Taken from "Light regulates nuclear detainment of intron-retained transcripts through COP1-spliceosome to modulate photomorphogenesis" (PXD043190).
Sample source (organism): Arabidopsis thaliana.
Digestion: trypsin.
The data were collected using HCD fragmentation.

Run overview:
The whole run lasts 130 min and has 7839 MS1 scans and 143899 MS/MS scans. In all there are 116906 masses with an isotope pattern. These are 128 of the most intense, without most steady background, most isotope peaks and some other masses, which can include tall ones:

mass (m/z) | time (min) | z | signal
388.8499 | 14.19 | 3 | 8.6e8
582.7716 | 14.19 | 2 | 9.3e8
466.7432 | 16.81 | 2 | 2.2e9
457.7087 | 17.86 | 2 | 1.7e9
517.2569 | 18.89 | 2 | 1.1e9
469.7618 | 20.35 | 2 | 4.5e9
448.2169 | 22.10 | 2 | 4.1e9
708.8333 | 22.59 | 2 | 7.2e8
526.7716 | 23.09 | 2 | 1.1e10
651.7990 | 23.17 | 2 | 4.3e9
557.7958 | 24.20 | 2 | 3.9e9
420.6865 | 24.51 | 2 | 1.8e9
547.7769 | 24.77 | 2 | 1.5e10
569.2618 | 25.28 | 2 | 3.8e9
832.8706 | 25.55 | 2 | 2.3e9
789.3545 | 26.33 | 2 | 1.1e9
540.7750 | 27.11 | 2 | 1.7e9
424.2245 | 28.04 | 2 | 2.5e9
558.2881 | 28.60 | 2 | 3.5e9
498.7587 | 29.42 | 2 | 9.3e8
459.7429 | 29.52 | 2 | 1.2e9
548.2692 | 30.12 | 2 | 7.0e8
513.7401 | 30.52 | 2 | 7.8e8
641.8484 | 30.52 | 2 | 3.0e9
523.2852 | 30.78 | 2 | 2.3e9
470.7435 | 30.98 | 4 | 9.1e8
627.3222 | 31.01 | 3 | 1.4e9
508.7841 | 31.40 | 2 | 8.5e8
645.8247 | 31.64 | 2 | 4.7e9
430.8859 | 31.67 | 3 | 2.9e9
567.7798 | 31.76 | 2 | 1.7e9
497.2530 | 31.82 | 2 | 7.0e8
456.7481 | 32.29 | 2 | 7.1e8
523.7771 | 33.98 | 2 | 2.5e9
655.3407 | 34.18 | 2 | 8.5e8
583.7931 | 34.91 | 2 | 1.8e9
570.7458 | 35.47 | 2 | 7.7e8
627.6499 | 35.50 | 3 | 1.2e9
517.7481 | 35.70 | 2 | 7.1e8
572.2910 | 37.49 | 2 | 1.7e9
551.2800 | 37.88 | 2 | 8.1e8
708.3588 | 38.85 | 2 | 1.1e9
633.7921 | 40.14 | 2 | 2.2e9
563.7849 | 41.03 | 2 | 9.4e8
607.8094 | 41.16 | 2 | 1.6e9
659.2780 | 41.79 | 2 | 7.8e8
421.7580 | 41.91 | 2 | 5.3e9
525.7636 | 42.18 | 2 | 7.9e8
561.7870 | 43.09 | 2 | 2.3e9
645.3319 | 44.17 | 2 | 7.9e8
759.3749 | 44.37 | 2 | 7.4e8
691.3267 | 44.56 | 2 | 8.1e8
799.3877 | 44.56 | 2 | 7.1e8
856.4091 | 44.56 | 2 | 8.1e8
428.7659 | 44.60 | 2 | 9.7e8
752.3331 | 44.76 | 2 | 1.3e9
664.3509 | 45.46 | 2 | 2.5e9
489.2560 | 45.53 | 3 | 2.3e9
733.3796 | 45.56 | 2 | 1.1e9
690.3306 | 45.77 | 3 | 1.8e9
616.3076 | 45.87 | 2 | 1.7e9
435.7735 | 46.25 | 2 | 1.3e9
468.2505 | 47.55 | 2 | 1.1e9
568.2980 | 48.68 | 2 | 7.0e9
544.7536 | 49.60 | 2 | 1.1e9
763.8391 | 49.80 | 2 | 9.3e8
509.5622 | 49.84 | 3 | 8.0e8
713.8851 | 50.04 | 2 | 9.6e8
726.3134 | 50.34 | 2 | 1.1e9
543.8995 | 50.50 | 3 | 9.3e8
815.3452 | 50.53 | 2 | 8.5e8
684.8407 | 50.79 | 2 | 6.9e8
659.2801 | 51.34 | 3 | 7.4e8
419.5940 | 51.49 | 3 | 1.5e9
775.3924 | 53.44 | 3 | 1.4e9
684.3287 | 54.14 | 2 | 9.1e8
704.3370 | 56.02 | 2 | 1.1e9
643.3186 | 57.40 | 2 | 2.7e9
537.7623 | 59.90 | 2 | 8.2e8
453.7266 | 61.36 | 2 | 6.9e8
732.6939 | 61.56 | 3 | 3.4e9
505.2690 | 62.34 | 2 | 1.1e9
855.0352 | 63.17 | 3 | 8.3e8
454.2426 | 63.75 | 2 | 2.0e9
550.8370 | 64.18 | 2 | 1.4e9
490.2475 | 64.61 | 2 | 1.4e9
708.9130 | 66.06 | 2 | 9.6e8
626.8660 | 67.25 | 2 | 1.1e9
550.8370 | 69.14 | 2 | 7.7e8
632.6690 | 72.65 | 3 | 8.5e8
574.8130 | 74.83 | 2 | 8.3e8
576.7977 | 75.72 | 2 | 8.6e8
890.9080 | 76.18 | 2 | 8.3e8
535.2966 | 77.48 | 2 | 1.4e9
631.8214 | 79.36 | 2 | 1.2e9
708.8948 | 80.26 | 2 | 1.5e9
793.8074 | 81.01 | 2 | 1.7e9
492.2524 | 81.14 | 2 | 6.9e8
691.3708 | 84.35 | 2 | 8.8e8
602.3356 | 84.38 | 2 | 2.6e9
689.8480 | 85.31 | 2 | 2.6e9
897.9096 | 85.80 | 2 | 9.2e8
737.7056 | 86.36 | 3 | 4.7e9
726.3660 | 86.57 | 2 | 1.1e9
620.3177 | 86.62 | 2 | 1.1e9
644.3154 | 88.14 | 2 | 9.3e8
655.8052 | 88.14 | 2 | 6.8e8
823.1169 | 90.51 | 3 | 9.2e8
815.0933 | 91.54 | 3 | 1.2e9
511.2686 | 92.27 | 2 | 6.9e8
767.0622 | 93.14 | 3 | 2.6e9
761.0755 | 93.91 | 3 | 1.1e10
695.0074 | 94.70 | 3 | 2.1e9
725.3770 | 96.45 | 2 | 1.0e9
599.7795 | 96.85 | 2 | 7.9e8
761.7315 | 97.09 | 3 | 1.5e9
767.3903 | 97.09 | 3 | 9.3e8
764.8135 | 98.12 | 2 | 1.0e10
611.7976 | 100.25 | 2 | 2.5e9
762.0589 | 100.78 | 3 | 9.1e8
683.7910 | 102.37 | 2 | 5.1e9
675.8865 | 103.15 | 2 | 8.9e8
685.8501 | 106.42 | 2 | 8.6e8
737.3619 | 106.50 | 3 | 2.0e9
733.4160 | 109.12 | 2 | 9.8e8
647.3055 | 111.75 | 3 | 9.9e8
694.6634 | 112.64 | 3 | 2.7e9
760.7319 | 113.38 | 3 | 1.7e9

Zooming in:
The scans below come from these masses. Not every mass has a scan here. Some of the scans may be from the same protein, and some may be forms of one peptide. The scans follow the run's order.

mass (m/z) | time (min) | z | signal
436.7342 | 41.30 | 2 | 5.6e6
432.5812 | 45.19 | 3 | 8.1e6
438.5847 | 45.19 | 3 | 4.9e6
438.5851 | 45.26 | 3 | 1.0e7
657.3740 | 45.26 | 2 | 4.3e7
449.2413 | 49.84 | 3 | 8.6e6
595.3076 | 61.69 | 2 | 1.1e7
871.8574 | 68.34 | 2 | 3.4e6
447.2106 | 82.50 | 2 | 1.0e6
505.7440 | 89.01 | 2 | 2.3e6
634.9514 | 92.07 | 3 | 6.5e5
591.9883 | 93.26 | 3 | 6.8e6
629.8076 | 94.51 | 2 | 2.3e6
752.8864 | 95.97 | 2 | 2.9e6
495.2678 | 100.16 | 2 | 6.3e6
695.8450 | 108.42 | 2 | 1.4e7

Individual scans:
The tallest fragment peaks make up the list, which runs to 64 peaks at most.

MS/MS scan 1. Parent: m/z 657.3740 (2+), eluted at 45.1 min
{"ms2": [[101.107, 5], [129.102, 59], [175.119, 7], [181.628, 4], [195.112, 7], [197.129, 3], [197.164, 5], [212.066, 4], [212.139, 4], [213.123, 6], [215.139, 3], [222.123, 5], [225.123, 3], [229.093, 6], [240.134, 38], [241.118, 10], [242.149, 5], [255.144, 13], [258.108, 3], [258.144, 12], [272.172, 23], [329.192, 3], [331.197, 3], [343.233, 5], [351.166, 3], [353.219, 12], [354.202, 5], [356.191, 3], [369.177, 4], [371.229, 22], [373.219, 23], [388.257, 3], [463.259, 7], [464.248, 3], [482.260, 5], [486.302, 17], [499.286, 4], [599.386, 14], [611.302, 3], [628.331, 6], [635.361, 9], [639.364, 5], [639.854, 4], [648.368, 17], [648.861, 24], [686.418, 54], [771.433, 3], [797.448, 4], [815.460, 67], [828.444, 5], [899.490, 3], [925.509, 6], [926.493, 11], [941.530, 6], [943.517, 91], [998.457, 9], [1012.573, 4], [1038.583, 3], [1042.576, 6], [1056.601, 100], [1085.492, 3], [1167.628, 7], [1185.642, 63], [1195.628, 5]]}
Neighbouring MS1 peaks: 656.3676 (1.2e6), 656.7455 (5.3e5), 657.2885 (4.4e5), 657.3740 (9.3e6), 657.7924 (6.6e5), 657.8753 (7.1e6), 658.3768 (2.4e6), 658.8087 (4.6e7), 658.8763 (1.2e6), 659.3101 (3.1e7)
Ion assignments:
- a1, 101.107
- y1, 175.119
- internal LT-H2O, 197.129
- internal LT, 215.139
- b2-H2O, 240.134
- b2-NH3, 241.118
- internal IQ, 242.149
- y2-NH3, 255.144
- internal QE, 258.108
- b2, 258.144
- y2, 272.172
- a3, 343.233
- b3-H2O, 353.219
- b3-NH3, 354.202
- y3-NH3, 356.191
- b3, 371.229
- y3, 373.219
- y8-H2O²⁺, 463.259
- b4-NH3, 482.260
- y4, 486.302
- b4, 499.286
- y5, 599.386
- b5-NH3, 611.302
- b5, 628.331
- prec-H2O²⁺, 648.368
- prec-NH3²⁺, 648.861
- y6, 686.418
- y7-H2O, 797.448
- y7, 815.460
- b7, 828.444
- y8-H2O, 925.509
- y8-NH3, 926.493
- b8, 941.530
- y8, 943.517
- y9-H2O, 1038.583
- b9, 1042.576
- y9, 1056.601
- y10-H2O, 1167.628
- y10, 1185.642
Rank 1: KEIQESLLTPR
ID confidence: 99%
Alternatives: -

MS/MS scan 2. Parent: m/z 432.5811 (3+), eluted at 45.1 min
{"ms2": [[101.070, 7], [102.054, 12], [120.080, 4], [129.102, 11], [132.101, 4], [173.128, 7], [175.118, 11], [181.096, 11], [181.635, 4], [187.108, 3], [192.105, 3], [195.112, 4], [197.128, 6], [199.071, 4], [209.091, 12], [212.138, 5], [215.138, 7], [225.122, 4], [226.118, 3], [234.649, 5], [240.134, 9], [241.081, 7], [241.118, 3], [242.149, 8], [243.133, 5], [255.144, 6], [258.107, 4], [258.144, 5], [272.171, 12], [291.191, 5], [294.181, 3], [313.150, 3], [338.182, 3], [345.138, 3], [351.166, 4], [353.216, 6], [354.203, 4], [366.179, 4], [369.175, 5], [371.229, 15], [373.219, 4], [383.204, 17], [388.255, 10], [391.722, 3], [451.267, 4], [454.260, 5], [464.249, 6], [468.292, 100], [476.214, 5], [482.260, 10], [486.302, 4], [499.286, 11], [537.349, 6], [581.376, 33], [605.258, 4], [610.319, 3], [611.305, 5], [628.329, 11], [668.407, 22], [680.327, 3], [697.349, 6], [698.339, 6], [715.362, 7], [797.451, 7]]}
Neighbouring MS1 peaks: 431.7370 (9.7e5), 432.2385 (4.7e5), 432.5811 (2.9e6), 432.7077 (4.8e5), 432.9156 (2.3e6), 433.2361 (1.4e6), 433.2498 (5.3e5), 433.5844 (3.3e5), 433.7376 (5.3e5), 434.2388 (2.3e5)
Ion assignments: none made
Rank 1: no confident match

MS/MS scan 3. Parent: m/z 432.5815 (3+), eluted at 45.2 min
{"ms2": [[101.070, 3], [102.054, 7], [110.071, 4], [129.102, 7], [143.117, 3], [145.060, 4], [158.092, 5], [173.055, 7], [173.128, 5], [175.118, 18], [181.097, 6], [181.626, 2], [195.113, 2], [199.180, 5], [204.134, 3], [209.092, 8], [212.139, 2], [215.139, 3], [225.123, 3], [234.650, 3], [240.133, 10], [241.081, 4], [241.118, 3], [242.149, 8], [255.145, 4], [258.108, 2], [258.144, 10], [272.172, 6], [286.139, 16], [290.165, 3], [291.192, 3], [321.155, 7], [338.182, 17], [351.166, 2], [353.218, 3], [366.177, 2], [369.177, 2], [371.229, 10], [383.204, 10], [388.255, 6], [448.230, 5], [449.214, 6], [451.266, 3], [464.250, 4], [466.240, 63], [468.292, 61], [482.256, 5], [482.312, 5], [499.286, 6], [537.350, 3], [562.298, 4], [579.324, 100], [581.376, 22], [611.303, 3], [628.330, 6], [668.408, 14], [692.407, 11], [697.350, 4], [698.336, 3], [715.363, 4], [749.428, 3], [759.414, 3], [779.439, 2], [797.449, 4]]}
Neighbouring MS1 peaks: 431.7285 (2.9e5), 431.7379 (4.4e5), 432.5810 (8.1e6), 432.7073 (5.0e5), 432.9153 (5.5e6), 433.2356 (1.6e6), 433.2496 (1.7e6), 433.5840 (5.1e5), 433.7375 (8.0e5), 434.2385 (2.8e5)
Compared with scan 1, this peptide measures about 18.01 Da lighter. Recurring here: that scan's b2, b3, b4, b5, y1 and y2. Moved by the same mass: that scan's y4 to 468.292, y5 to 581.376, y6 to 668.408, y7 to 797.449.
Ion assignments:
- immonium Q, 101.070
- immonium E, 102.054
- y1-NH3, 158.092
- y1, 175.118
- y4²⁺, 234.650
- b2-H2O, 240.133
- b2-NH3, 241.118
- y2-NH3, 255.145
- b2, 258.144
- y2, 272.172
- y5²⁺, 291.192
- y3-NH3, 338.182
- b3-H2O, 353.218
- b3, 371.229
- y4-NH3, 451.266
- y4, 468.292
- b4-NH3, 482.256
- b4, 499.286
- y5, 581.376
- b5-NH3, 611.303
- b5, 628.330
- y6, 668.408
- b6-H2O, 697.350
- b6-NH3, 698.336
- b6, 715.363
- y7-H2O, 779.439
- y7, 797.449
Rank 1: KEIQESLLT[-18.0106]PR
ID confidence: 90%
Alternatives: -

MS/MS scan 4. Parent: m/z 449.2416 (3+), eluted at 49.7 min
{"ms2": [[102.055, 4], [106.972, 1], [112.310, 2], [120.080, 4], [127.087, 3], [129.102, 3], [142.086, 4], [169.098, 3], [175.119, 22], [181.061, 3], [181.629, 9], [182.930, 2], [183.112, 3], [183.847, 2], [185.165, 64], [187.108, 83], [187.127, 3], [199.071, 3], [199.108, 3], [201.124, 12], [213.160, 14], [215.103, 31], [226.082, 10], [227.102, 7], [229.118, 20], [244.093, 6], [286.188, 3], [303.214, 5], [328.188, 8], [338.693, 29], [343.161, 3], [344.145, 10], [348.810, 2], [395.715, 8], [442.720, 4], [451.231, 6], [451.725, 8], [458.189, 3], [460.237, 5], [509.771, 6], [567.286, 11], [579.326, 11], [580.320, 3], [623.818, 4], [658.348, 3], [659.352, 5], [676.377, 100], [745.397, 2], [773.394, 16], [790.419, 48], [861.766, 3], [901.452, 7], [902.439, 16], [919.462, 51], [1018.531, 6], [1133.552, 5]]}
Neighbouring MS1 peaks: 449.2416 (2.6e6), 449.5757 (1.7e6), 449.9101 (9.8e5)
Ion assignments:
- immonium E, 102.055
- immonium F, 120.080
- y1, 175.119
- a2, 185.165
- internal DV-CO, 187.108
- internal PE-CO, 199.108
- internal LD-CO, 201.124
- b2, 213.160
- internal DV, 215.103
- internal EN-H2O, 226.082
- internal PE, 227.102
- internal LD, 229.118
- internal EN, 244.093
- y2-NH3, 286.188
- y2, 303.214
- b3, 328.188
- y5²⁺, 338.693
- internal VEN, 343.161
- internal DVE, 344.145
- y6²⁺, 395.715
- y7-H2O²⁺, 451.231
- y7-NH3²⁺, 451.725
- internal DVEN, 458.189
- y7²⁺, 460.237
- y8²⁺, 509.771
- y9²⁺, 567.286
- y4, 579.326
- y10²⁺, 623.818
- y5-NH3, 659.352
- y5, 676.377
- y6-NH3, 773.394
- y6, 790.419
- y7-H2O, 901.452
- y7-NH3, 902.439
- y7, 919.462
- y8, 1018.531
- y9, 1133.552
Rank 1: VLDVENPEFKR
ID confidence: 99%
Alternatives: -

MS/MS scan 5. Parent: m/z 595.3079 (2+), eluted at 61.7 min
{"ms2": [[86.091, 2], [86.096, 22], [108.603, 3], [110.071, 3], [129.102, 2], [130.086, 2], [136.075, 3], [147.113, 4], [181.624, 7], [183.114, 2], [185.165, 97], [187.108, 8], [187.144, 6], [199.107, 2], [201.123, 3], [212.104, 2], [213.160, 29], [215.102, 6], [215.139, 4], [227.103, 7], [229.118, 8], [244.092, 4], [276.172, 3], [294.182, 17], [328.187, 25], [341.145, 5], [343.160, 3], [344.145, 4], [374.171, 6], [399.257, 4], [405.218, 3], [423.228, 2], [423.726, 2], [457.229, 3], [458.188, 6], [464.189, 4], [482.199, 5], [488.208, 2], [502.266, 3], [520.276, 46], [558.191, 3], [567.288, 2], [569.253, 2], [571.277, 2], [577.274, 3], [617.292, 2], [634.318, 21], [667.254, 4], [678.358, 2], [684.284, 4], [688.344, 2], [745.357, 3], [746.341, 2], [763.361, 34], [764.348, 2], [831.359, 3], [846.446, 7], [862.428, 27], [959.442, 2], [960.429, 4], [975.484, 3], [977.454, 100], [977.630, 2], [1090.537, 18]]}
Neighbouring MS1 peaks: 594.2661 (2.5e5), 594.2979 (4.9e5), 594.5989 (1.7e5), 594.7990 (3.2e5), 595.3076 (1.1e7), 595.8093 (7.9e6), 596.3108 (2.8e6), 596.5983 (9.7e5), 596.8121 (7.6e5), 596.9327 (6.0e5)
Relative to scan 4, this peptide measures about 156.10 Da lighter. The peaks in common include that scan's b2 and b3. Moved by the same mass: that scan's y2 to 147.113 (y1 here), y4 to 423.228 (y3 here), y5 to 520.276 (y4 here), y6 to 634.318 (y5 here), y7 to 763.361 (y6 here).
Ion assignments:
- immonium L/I, 86.096
- y1-H2O, 129.102
- y1-NH3, 130.086
- y1, 147.113
- a2, 185.165
- internal DV-CO, 187.108
- internal PE-CO, 199.107
- internal LD-CO, 201.123
- internal NP, 212.104
- b2, 213.160
- internal DV, 215.102
- internal PE, 227.103
- internal LD, 229.118
- internal EN, 244.092
- y2-H2O, 276.172
- y2, 294.182
- b3, 328.187
- internal ENP, 341.145
- internal VEN, 343.160
- internal DVE, 344.145
- internal PEF, 374.171
- y3-H2O, 405.218
- y3, 423.228
- internal LDVE, 457.229
- internal DVEN, 458.188
- y4-H2O, 502.266
- y4, 520.276
- y5-NH3, 617.292
- y5, 634.318
- y6-H2O, 745.357
- y6-NH3, 746.341
- y6, 763.361
- y7, 862.428
- y8-H2O, 959.442
- y8-NH3, 960.429
- y8, 977.454
- y9, 1090.537
Rank 1: VLDVENPEFK
ID confidence: 99%
Alternatives: -

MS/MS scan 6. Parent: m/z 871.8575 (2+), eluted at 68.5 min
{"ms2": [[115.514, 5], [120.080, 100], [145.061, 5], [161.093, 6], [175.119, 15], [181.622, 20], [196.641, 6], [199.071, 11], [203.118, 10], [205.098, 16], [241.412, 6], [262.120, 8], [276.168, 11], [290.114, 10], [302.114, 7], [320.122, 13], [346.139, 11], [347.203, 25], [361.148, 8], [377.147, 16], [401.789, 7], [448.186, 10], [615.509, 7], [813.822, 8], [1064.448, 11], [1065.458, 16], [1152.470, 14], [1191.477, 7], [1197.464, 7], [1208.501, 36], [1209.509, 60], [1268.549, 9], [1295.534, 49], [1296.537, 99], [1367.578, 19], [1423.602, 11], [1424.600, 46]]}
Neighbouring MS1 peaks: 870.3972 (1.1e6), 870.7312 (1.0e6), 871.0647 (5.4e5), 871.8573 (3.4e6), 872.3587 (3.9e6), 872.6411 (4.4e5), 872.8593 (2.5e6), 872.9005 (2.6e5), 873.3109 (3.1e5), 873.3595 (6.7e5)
Ion assignments: none made
Rank 1: unassigned

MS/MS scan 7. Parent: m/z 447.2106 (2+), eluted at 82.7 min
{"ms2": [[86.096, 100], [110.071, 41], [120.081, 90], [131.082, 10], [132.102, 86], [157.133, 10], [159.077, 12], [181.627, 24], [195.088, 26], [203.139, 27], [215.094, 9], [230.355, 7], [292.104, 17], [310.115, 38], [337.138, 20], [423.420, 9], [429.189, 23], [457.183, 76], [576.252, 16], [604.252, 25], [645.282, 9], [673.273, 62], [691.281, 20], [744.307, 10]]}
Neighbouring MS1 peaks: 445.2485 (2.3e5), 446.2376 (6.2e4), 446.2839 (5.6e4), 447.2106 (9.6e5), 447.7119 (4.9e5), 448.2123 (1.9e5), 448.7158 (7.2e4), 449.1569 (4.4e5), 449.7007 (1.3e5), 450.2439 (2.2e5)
Ion assignments:
- immonium L/I, 86.096
- immonium H, 110.071
- immonium F, 120.081
- internal SA-CO, 131.082
- y1, 132.102
- internal SA, 159.077
- b2, 195.088
- y2, 203.139
- b3-H2O, 292.104
- b3, 310.115
- b6-H2O²⁺, 337.138
- a4, 429.189
- b4, 457.183
- b5, 604.252
- b6-H2O, 673.273
- b6, 691.281
- b7-H2O, 744.307
Rank 1: HGDFFSAL
ID confidence: 99%
Alternatives: -

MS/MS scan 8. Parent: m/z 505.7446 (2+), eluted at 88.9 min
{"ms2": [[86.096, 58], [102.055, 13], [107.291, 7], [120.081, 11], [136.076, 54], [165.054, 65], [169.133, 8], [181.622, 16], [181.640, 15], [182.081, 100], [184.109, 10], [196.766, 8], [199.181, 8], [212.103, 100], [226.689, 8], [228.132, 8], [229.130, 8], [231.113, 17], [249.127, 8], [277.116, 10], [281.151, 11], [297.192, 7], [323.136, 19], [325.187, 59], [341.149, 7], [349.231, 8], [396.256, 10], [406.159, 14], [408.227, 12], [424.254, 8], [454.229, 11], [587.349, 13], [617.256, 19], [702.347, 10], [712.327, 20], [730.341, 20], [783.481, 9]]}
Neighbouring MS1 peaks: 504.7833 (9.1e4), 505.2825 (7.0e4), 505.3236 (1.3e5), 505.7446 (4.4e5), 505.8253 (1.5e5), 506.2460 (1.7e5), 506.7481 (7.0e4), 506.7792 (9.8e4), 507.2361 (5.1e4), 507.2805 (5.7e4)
Ion assignments:
- immonium L/I, 86.096
- a1, 102.055
- immonium F, 120.081
- immonium Y, 136.076
- y1, 182.081
- internal PN-CO, 184.109
- internal PN, 212.103
- internal NL, 228.132
- a2, 249.127
- b2, 277.116
- y2, 281.151
- internal PNL, 325.187
- b3, 406.159
- internal PNLV, 424.254
- internal EPNL, 454.229
- b5, 617.256
- a6, 702.347
- b6-H2O, 712.327
- b6, 730.341
Rank 1: EFEPNLVY
ID confidence: 98%
Alternatives: -

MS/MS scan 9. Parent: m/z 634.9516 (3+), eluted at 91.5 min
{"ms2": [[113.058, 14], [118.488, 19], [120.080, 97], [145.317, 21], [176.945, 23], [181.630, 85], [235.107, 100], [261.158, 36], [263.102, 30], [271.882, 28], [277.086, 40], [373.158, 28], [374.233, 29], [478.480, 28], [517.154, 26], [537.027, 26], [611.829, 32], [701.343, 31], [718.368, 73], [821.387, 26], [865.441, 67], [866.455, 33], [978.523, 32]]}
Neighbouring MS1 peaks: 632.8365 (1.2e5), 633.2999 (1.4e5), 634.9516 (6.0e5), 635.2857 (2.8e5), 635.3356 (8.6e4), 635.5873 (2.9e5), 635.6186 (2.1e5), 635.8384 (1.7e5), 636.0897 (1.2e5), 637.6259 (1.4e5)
Ion assignments:
- immonium F, 120.080
- a2, 235.107
- y2, 261.158
- b2, 263.102
- internal EM[+15.9949], 277.086
- y3, 374.233
- y6-NH3, 701.343
- y6, 718.368
- y7, 865.441
- y8, 978.523
Rank 1: DFEEM[+15.9949]EQLFNTEINK
ID confidence: 90%
Alternatives: -

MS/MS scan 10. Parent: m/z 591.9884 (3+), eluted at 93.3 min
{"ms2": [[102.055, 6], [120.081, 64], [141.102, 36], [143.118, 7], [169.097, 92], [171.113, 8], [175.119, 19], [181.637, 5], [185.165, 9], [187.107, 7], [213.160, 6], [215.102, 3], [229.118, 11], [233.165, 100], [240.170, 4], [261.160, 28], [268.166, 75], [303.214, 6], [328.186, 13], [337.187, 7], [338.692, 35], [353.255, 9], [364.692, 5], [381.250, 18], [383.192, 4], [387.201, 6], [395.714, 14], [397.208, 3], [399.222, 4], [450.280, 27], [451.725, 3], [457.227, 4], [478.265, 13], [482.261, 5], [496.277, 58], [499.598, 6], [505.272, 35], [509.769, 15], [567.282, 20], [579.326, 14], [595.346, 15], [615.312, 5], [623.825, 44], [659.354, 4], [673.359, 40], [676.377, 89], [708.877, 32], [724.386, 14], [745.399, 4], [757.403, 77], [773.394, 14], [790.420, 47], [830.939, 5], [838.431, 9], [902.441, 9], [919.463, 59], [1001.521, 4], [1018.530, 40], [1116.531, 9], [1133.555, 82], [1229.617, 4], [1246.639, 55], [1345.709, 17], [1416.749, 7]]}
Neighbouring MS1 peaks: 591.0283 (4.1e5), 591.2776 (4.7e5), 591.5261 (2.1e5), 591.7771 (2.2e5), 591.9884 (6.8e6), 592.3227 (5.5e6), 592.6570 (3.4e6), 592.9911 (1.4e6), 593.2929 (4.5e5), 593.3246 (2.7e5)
Against scan 4, this peptide measures about 428.24 Da heavier. The peaks in common include that scan's y6, y6²⁺, y7, y8, y8²⁺, y9, y9²⁺ and y10²⁺.
Ion assignments:
- immonium E, 102.055
- immonium F, 120.081
- internal PA-CO, 141.102
- internal AV-CO, 143.118
- internal PA, 169.097
- internal AV, 171.113
- y1, 175.119
- internal VL-CO, 185.165
- internal DV-CO, 187.107
- internal VL, 213.160
- internal DV, 215.102
- internal LD, 229.118
- a2, 233.165
- b2, 261.160
- internal PAV, 268.166
- y2, 303.214
- internal VLD, 328.186
- y5²⁺, 338.692
- internal PAVL, 381.250
- y6-NH3²⁺, 387.201
- y6²⁺, 395.714
- internal AVLD, 399.222
- y3, 450.280
- y7-NH3²⁺, 451.725
- internal LDVE, 457.227
- internal PAVLD, 496.277
- y13³⁺, 505.272
- y8²⁺, 509.769
- y9²⁺, 567.282
- y4, 579.326
- internal PAVLDV, 595.346
- y10-NH3²⁺, 615.312
- y10²⁺, 623.825
- y5-NH3, 659.354
- y11²⁺, 673.359
- y5, 676.377
- y12²⁺, 708.877
- y13²⁺, 757.403
- y6-NH3, 773.394
- y6, 790.420
- y14²⁺, 830.939
- y7-NH3, 902.441
- y7, 919.463
- y8, 1018.530
- y9-NH3, 1116.531
- y9, 1133.555
- y10-NH3, 1229.617
- y10, 1246.639
- y11, 1345.709
- y12, 1416.749
Rank 1: IFPAVLDVENPEFKR
ID confidence: 99%
Alternatives: -

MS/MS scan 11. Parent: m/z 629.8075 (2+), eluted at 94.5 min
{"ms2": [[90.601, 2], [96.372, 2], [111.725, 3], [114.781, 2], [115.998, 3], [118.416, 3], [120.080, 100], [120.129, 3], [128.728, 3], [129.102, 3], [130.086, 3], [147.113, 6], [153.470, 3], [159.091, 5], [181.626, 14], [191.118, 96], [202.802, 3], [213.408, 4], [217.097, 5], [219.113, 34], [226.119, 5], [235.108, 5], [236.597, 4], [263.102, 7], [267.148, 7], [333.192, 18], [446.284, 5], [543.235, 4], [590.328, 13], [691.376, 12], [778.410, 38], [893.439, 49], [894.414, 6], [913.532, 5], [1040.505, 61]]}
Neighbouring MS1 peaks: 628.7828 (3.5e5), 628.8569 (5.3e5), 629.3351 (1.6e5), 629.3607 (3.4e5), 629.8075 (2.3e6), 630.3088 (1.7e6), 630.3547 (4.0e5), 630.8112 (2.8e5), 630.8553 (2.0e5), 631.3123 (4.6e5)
Ion assignments:
- immonium F, 120.080
- y1-H2O, 129.102
- y1-NH3, 130.086
- y1, 147.113
- immonium W, 159.091
- a2, 191.118
- b2, 219.113
- internal FD-CO, 235.108
- internal FD, 263.102
- y2, 333.192
- y5, 590.328
- y6, 691.376
- y7, 778.410
- y8, 893.439
- y9, 1040.505
Rank 1: AFFDSTGSLWK
ID confidence: 99%
Alternatives: -

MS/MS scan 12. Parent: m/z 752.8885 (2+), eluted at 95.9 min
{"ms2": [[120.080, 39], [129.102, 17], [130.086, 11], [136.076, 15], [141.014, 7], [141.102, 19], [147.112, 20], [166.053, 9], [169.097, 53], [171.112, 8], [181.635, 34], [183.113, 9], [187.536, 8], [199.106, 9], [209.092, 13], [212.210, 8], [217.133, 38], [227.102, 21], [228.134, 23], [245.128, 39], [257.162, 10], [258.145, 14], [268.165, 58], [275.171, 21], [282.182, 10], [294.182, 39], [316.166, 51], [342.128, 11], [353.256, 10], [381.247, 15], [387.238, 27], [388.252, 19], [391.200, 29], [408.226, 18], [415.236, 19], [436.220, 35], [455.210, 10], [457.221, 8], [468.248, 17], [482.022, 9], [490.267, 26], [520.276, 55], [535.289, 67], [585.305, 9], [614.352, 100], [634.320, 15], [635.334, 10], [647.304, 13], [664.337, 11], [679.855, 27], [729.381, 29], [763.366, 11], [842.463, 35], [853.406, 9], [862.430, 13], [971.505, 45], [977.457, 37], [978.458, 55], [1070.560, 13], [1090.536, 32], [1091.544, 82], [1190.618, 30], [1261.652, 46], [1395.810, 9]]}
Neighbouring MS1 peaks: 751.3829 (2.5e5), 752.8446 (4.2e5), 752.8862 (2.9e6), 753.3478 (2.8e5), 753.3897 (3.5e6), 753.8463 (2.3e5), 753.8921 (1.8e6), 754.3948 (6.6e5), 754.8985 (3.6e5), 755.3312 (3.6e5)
Compared with scan 5, this peptide measures about 315.16 Da heavier. Recurring here: scan 5's y1, y2, y4, y5, y6, y7, y8 and y9.
Ion assignments:
- immonium F, 120.080
- y1-H2O, 129.102
- y1-NH3, 130.086
- y1, 147.112
- a2, 217.133
- b2, 245.128
- internal PAV, 268.165
- y2, 294.182
- b3, 316.166
- internal PAVL, 381.247
- a4, 387.238
- b4, 415.236
- y4, 520.276
- y5, 634.320
- y6, 763.366
- y7, 862.430
- y8, 977.457
- y9, 1090.536
Rank 1: FPAVLDVENPEFK
ID confidence: 99%
Alternatives: -

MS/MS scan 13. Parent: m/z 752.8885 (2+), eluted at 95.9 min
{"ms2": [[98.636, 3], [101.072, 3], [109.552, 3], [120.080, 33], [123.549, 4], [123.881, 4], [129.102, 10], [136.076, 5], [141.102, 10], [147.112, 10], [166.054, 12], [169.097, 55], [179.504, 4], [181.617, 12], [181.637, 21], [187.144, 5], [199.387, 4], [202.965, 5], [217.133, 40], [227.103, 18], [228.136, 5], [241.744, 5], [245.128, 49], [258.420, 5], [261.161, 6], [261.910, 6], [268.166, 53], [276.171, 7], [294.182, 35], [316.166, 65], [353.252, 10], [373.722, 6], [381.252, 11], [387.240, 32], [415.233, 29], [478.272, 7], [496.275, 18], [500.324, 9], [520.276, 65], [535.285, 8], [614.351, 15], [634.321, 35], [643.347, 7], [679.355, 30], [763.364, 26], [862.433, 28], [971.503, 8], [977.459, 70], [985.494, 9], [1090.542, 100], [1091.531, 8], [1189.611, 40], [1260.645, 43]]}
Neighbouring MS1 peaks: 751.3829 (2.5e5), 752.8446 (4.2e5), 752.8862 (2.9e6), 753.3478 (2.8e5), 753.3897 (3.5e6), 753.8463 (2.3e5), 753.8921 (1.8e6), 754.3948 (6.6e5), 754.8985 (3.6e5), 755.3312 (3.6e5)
Same precursor as scan 12 and at about the same time. Shared peaks include that scan's y1, y2, y4, y5, y6, y7, y8 and y9.
Ion assignments:
- immonium F, 120.080
- y1-H2O, 129.102
- internal PA-CO, 141.102
- y1, 147.112
- internal PA, 169.097
- a2, 217.133
- internal PE, 227.103
- b2, 245.128
- internal PAV, 268.166
- y2-H2O, 276.171
- y2, 294.182
- b3, 316.166
- internal PAVL, 381.252
- a4, 387.240
- b4, 415.233
- internal PAVLD, 496.275
- y4, 520.276
- y5, 634.321
- b6, 643.347
- y12²⁺, 679.355
- y6, 763.364
- y7, 862.433
- y8, 977.459
- b9, 985.494
- y9, 1090.542
- y10, 1189.611
- y11, 1260.645
Rank 1: FPAVLDVENPEFK
ID confidence: 99%
Alternatives: -

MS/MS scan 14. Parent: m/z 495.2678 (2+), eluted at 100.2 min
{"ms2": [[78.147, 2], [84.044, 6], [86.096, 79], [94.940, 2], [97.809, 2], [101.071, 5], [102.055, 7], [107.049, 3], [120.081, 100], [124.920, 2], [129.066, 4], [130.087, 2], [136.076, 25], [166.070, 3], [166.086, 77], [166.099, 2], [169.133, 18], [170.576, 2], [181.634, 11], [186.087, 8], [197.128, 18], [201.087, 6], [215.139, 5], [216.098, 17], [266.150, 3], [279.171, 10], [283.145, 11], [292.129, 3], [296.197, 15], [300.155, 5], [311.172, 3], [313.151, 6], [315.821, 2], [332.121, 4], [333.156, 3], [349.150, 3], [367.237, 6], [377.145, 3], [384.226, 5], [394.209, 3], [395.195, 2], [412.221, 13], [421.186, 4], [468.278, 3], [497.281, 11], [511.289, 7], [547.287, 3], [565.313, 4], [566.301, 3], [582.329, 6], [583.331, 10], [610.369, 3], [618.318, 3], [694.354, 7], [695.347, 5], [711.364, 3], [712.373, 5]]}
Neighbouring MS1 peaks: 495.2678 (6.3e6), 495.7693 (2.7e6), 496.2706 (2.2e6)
Ion assignments:
- immonium E-H2O, 84.044
- immonium L/I, 86.096
- immonium E, 102.055
- immonium F, 120.081
- y1, 166.086
- internal PV-CO, 169.133
- internal PV, 197.128
- internal AE, 201.087
- b2, 216.098
- y2, 279.171
- internal PVV, 296.197
- internal VAE, 300.155
- internal NPV, 311.172
- b3, 313.151
- internal PVVA, 367.237
- a4, 384.226
- b4-H2O, 394.209
- b4-NH3, 395.195
- b4, 412.221
- b5, 511.289
- b6, 582.329
- b7, 711.364
Rank 1: TNPVVAEIF
ID confidence: 99%
Alternatives: -

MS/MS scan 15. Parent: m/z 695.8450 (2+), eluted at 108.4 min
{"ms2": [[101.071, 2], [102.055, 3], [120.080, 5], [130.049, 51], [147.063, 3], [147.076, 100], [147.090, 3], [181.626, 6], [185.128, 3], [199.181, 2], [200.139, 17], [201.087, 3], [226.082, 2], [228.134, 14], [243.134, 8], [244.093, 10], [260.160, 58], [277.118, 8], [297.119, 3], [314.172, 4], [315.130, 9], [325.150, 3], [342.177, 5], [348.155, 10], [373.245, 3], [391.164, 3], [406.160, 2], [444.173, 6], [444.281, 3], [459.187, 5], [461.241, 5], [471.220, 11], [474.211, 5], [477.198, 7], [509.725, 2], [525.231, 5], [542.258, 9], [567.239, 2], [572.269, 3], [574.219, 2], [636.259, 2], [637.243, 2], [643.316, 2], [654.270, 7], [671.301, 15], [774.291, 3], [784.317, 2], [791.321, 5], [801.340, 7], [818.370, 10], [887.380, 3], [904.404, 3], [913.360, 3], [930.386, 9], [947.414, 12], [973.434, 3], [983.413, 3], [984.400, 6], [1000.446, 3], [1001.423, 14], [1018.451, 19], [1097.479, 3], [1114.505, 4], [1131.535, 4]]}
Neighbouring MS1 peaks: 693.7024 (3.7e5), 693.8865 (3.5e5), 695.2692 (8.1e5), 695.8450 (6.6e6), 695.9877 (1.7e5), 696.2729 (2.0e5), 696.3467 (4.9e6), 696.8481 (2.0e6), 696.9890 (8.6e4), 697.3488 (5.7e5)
Ion assignments:
- immonium Q, 101.071
- immonium E, 102.055
- immonium F, 120.080
- y1-NH3, 130.049
- y1, 147.076
- internal AL, 185.128
- a2, 200.139
- internal EA, 201.087
- internal NE-H2O, 226.082
- b2, 228.134
- y2-NH3, 243.134
- internal NE, 244.093
- y2, 260.160
- internal EF, 277.118
- internal NEA-H2O, 297.119
- internal EAL, 314.172
- internal NEA, 315.130
- b3-NH3, 325.150
- b3, 342.177
- internal AEF, 348.155
- y3, 373.245
- internal EFE, 406.160
- internal NEAE, 444.173
- y4, 444.281
- internal FEAL, 461.241
- b4, 471.220
- internal EAEF, 477.198
- b5-NH3, 525.231
- b5, 542.258
- b6-NH3, 654.270
- b6, 671.301
- b7-NH3, 801.340
- b7, 818.370
- b8-NH3, 930.386
- b8, 947.414
- b9-H2O, 1000.446
- b9-NH3, 1001.423
- b9, 1018.451
- b10-NH3, 1114.505
- b10, 1131.535
Rank 1: NLNEAEFEALLQ
ID confidence: 99%
Alternatives: -

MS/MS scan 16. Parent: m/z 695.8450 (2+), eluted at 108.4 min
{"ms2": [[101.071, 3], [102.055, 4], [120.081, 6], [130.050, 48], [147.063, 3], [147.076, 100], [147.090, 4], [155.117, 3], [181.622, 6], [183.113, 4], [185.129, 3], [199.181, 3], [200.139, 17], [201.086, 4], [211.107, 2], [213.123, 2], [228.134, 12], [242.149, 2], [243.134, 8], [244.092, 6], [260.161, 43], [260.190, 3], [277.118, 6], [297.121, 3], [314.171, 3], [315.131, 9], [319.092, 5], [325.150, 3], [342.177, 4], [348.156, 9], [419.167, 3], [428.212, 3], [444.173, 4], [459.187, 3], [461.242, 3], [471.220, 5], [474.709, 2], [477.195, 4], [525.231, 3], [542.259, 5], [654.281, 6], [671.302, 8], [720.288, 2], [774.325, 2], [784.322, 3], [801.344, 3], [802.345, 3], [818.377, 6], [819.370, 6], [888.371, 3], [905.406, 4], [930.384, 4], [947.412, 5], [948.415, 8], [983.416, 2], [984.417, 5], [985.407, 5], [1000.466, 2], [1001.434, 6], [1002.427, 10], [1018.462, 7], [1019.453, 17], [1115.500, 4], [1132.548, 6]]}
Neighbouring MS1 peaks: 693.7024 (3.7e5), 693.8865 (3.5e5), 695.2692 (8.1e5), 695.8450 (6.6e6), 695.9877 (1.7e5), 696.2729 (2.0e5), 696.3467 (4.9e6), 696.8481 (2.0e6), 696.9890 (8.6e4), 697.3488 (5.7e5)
The same precursor as scan 15 and at about the same time. Recurring here: that scan's b4, b5, b6, b7, b8, b9, y1 and y2.
Ion assignments:
- immonium Q, 101.071
- immonium E, 102.055
- immonium F, 120.081
- y1-NH3, 130.050
- y1, 147.076
- internal AL, 185.129
- a2, 200.139
- internal EA, 201.086
- b2-NH3, 211.107
- b2, 228.134
- y2-H2O, 242.149
- y2-NH3, 243.134
- internal NE, 244.092
- y2, 260.161
- internal EF, 277.118
- internal NEA-H2O, 297.121
- internal EAL, 314.171
- internal NEA, 315.131
- b3-NH3, 325.150
- b3, 342.177
- internal AEF, 348.156
- internal LNEA, 428.212
- internal NEAE, 444.173
- internal FEAL, 461.242
- b4, 471.220
- internal EAEF, 477.195
- b5-NH3, 525.231
- b5, 542.259
- b6-NH3, 654.281
- b6, 671.302
- b7-NH3, 801.344
- b7-NH3 iso1, 802.345
- b7, 818.377
- b8-NH3, 930.384
- b8, 947.412
- b9-NH3, 1001.434
- b9, 1018.462
Rank 1: NLNEAEFEALLQ
ID confidence: 99%
Alternatives: -

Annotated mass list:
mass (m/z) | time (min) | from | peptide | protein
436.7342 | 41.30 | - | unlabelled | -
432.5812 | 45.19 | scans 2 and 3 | KEIQESLLT[-18.0106]PR | CRD1
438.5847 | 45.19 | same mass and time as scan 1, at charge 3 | KEIQESLLTPR | CRD1
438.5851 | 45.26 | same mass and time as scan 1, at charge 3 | KEIQESLLTPR | CRD1
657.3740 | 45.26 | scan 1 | KEIQESLLTPR | CRD1
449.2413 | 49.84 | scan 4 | VLDVENPEFKR | CRD1
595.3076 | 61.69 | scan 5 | VLDVENPEFK | CRD1
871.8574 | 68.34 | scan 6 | unlabelled | -
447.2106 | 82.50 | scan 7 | HGDFFSAL | CRD1
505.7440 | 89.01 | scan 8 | EFEPNLVY | CRD1
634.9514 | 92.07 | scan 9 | DFEEM[+15.9949]EQLFNTEINK | CRD1
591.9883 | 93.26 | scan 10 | IFPAVLDVENPEFKR | CRD1
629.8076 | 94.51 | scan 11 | AFFDSTGSLWK | At4g36750
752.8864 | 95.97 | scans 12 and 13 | FPAVLDVENPEFK | CRD1
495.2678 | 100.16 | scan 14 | TNPVVAEIF | CRD1
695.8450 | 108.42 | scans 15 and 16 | NLNEAEFEALLQ | CRD1

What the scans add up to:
- Scans 1, 3, 4, 5, 7, 8, 9, 10, 12, 13, 14, 15 and 16: 10 peptides of Magnesium-protoporphyrin IX monomethyl ester [oxidative] cyclase, chloroplastic (CRD1, Q9M591). These scans cover residues 59-69, 74-100, 160-168, 259-266, 330-344 and 402-409 of its 409 residues.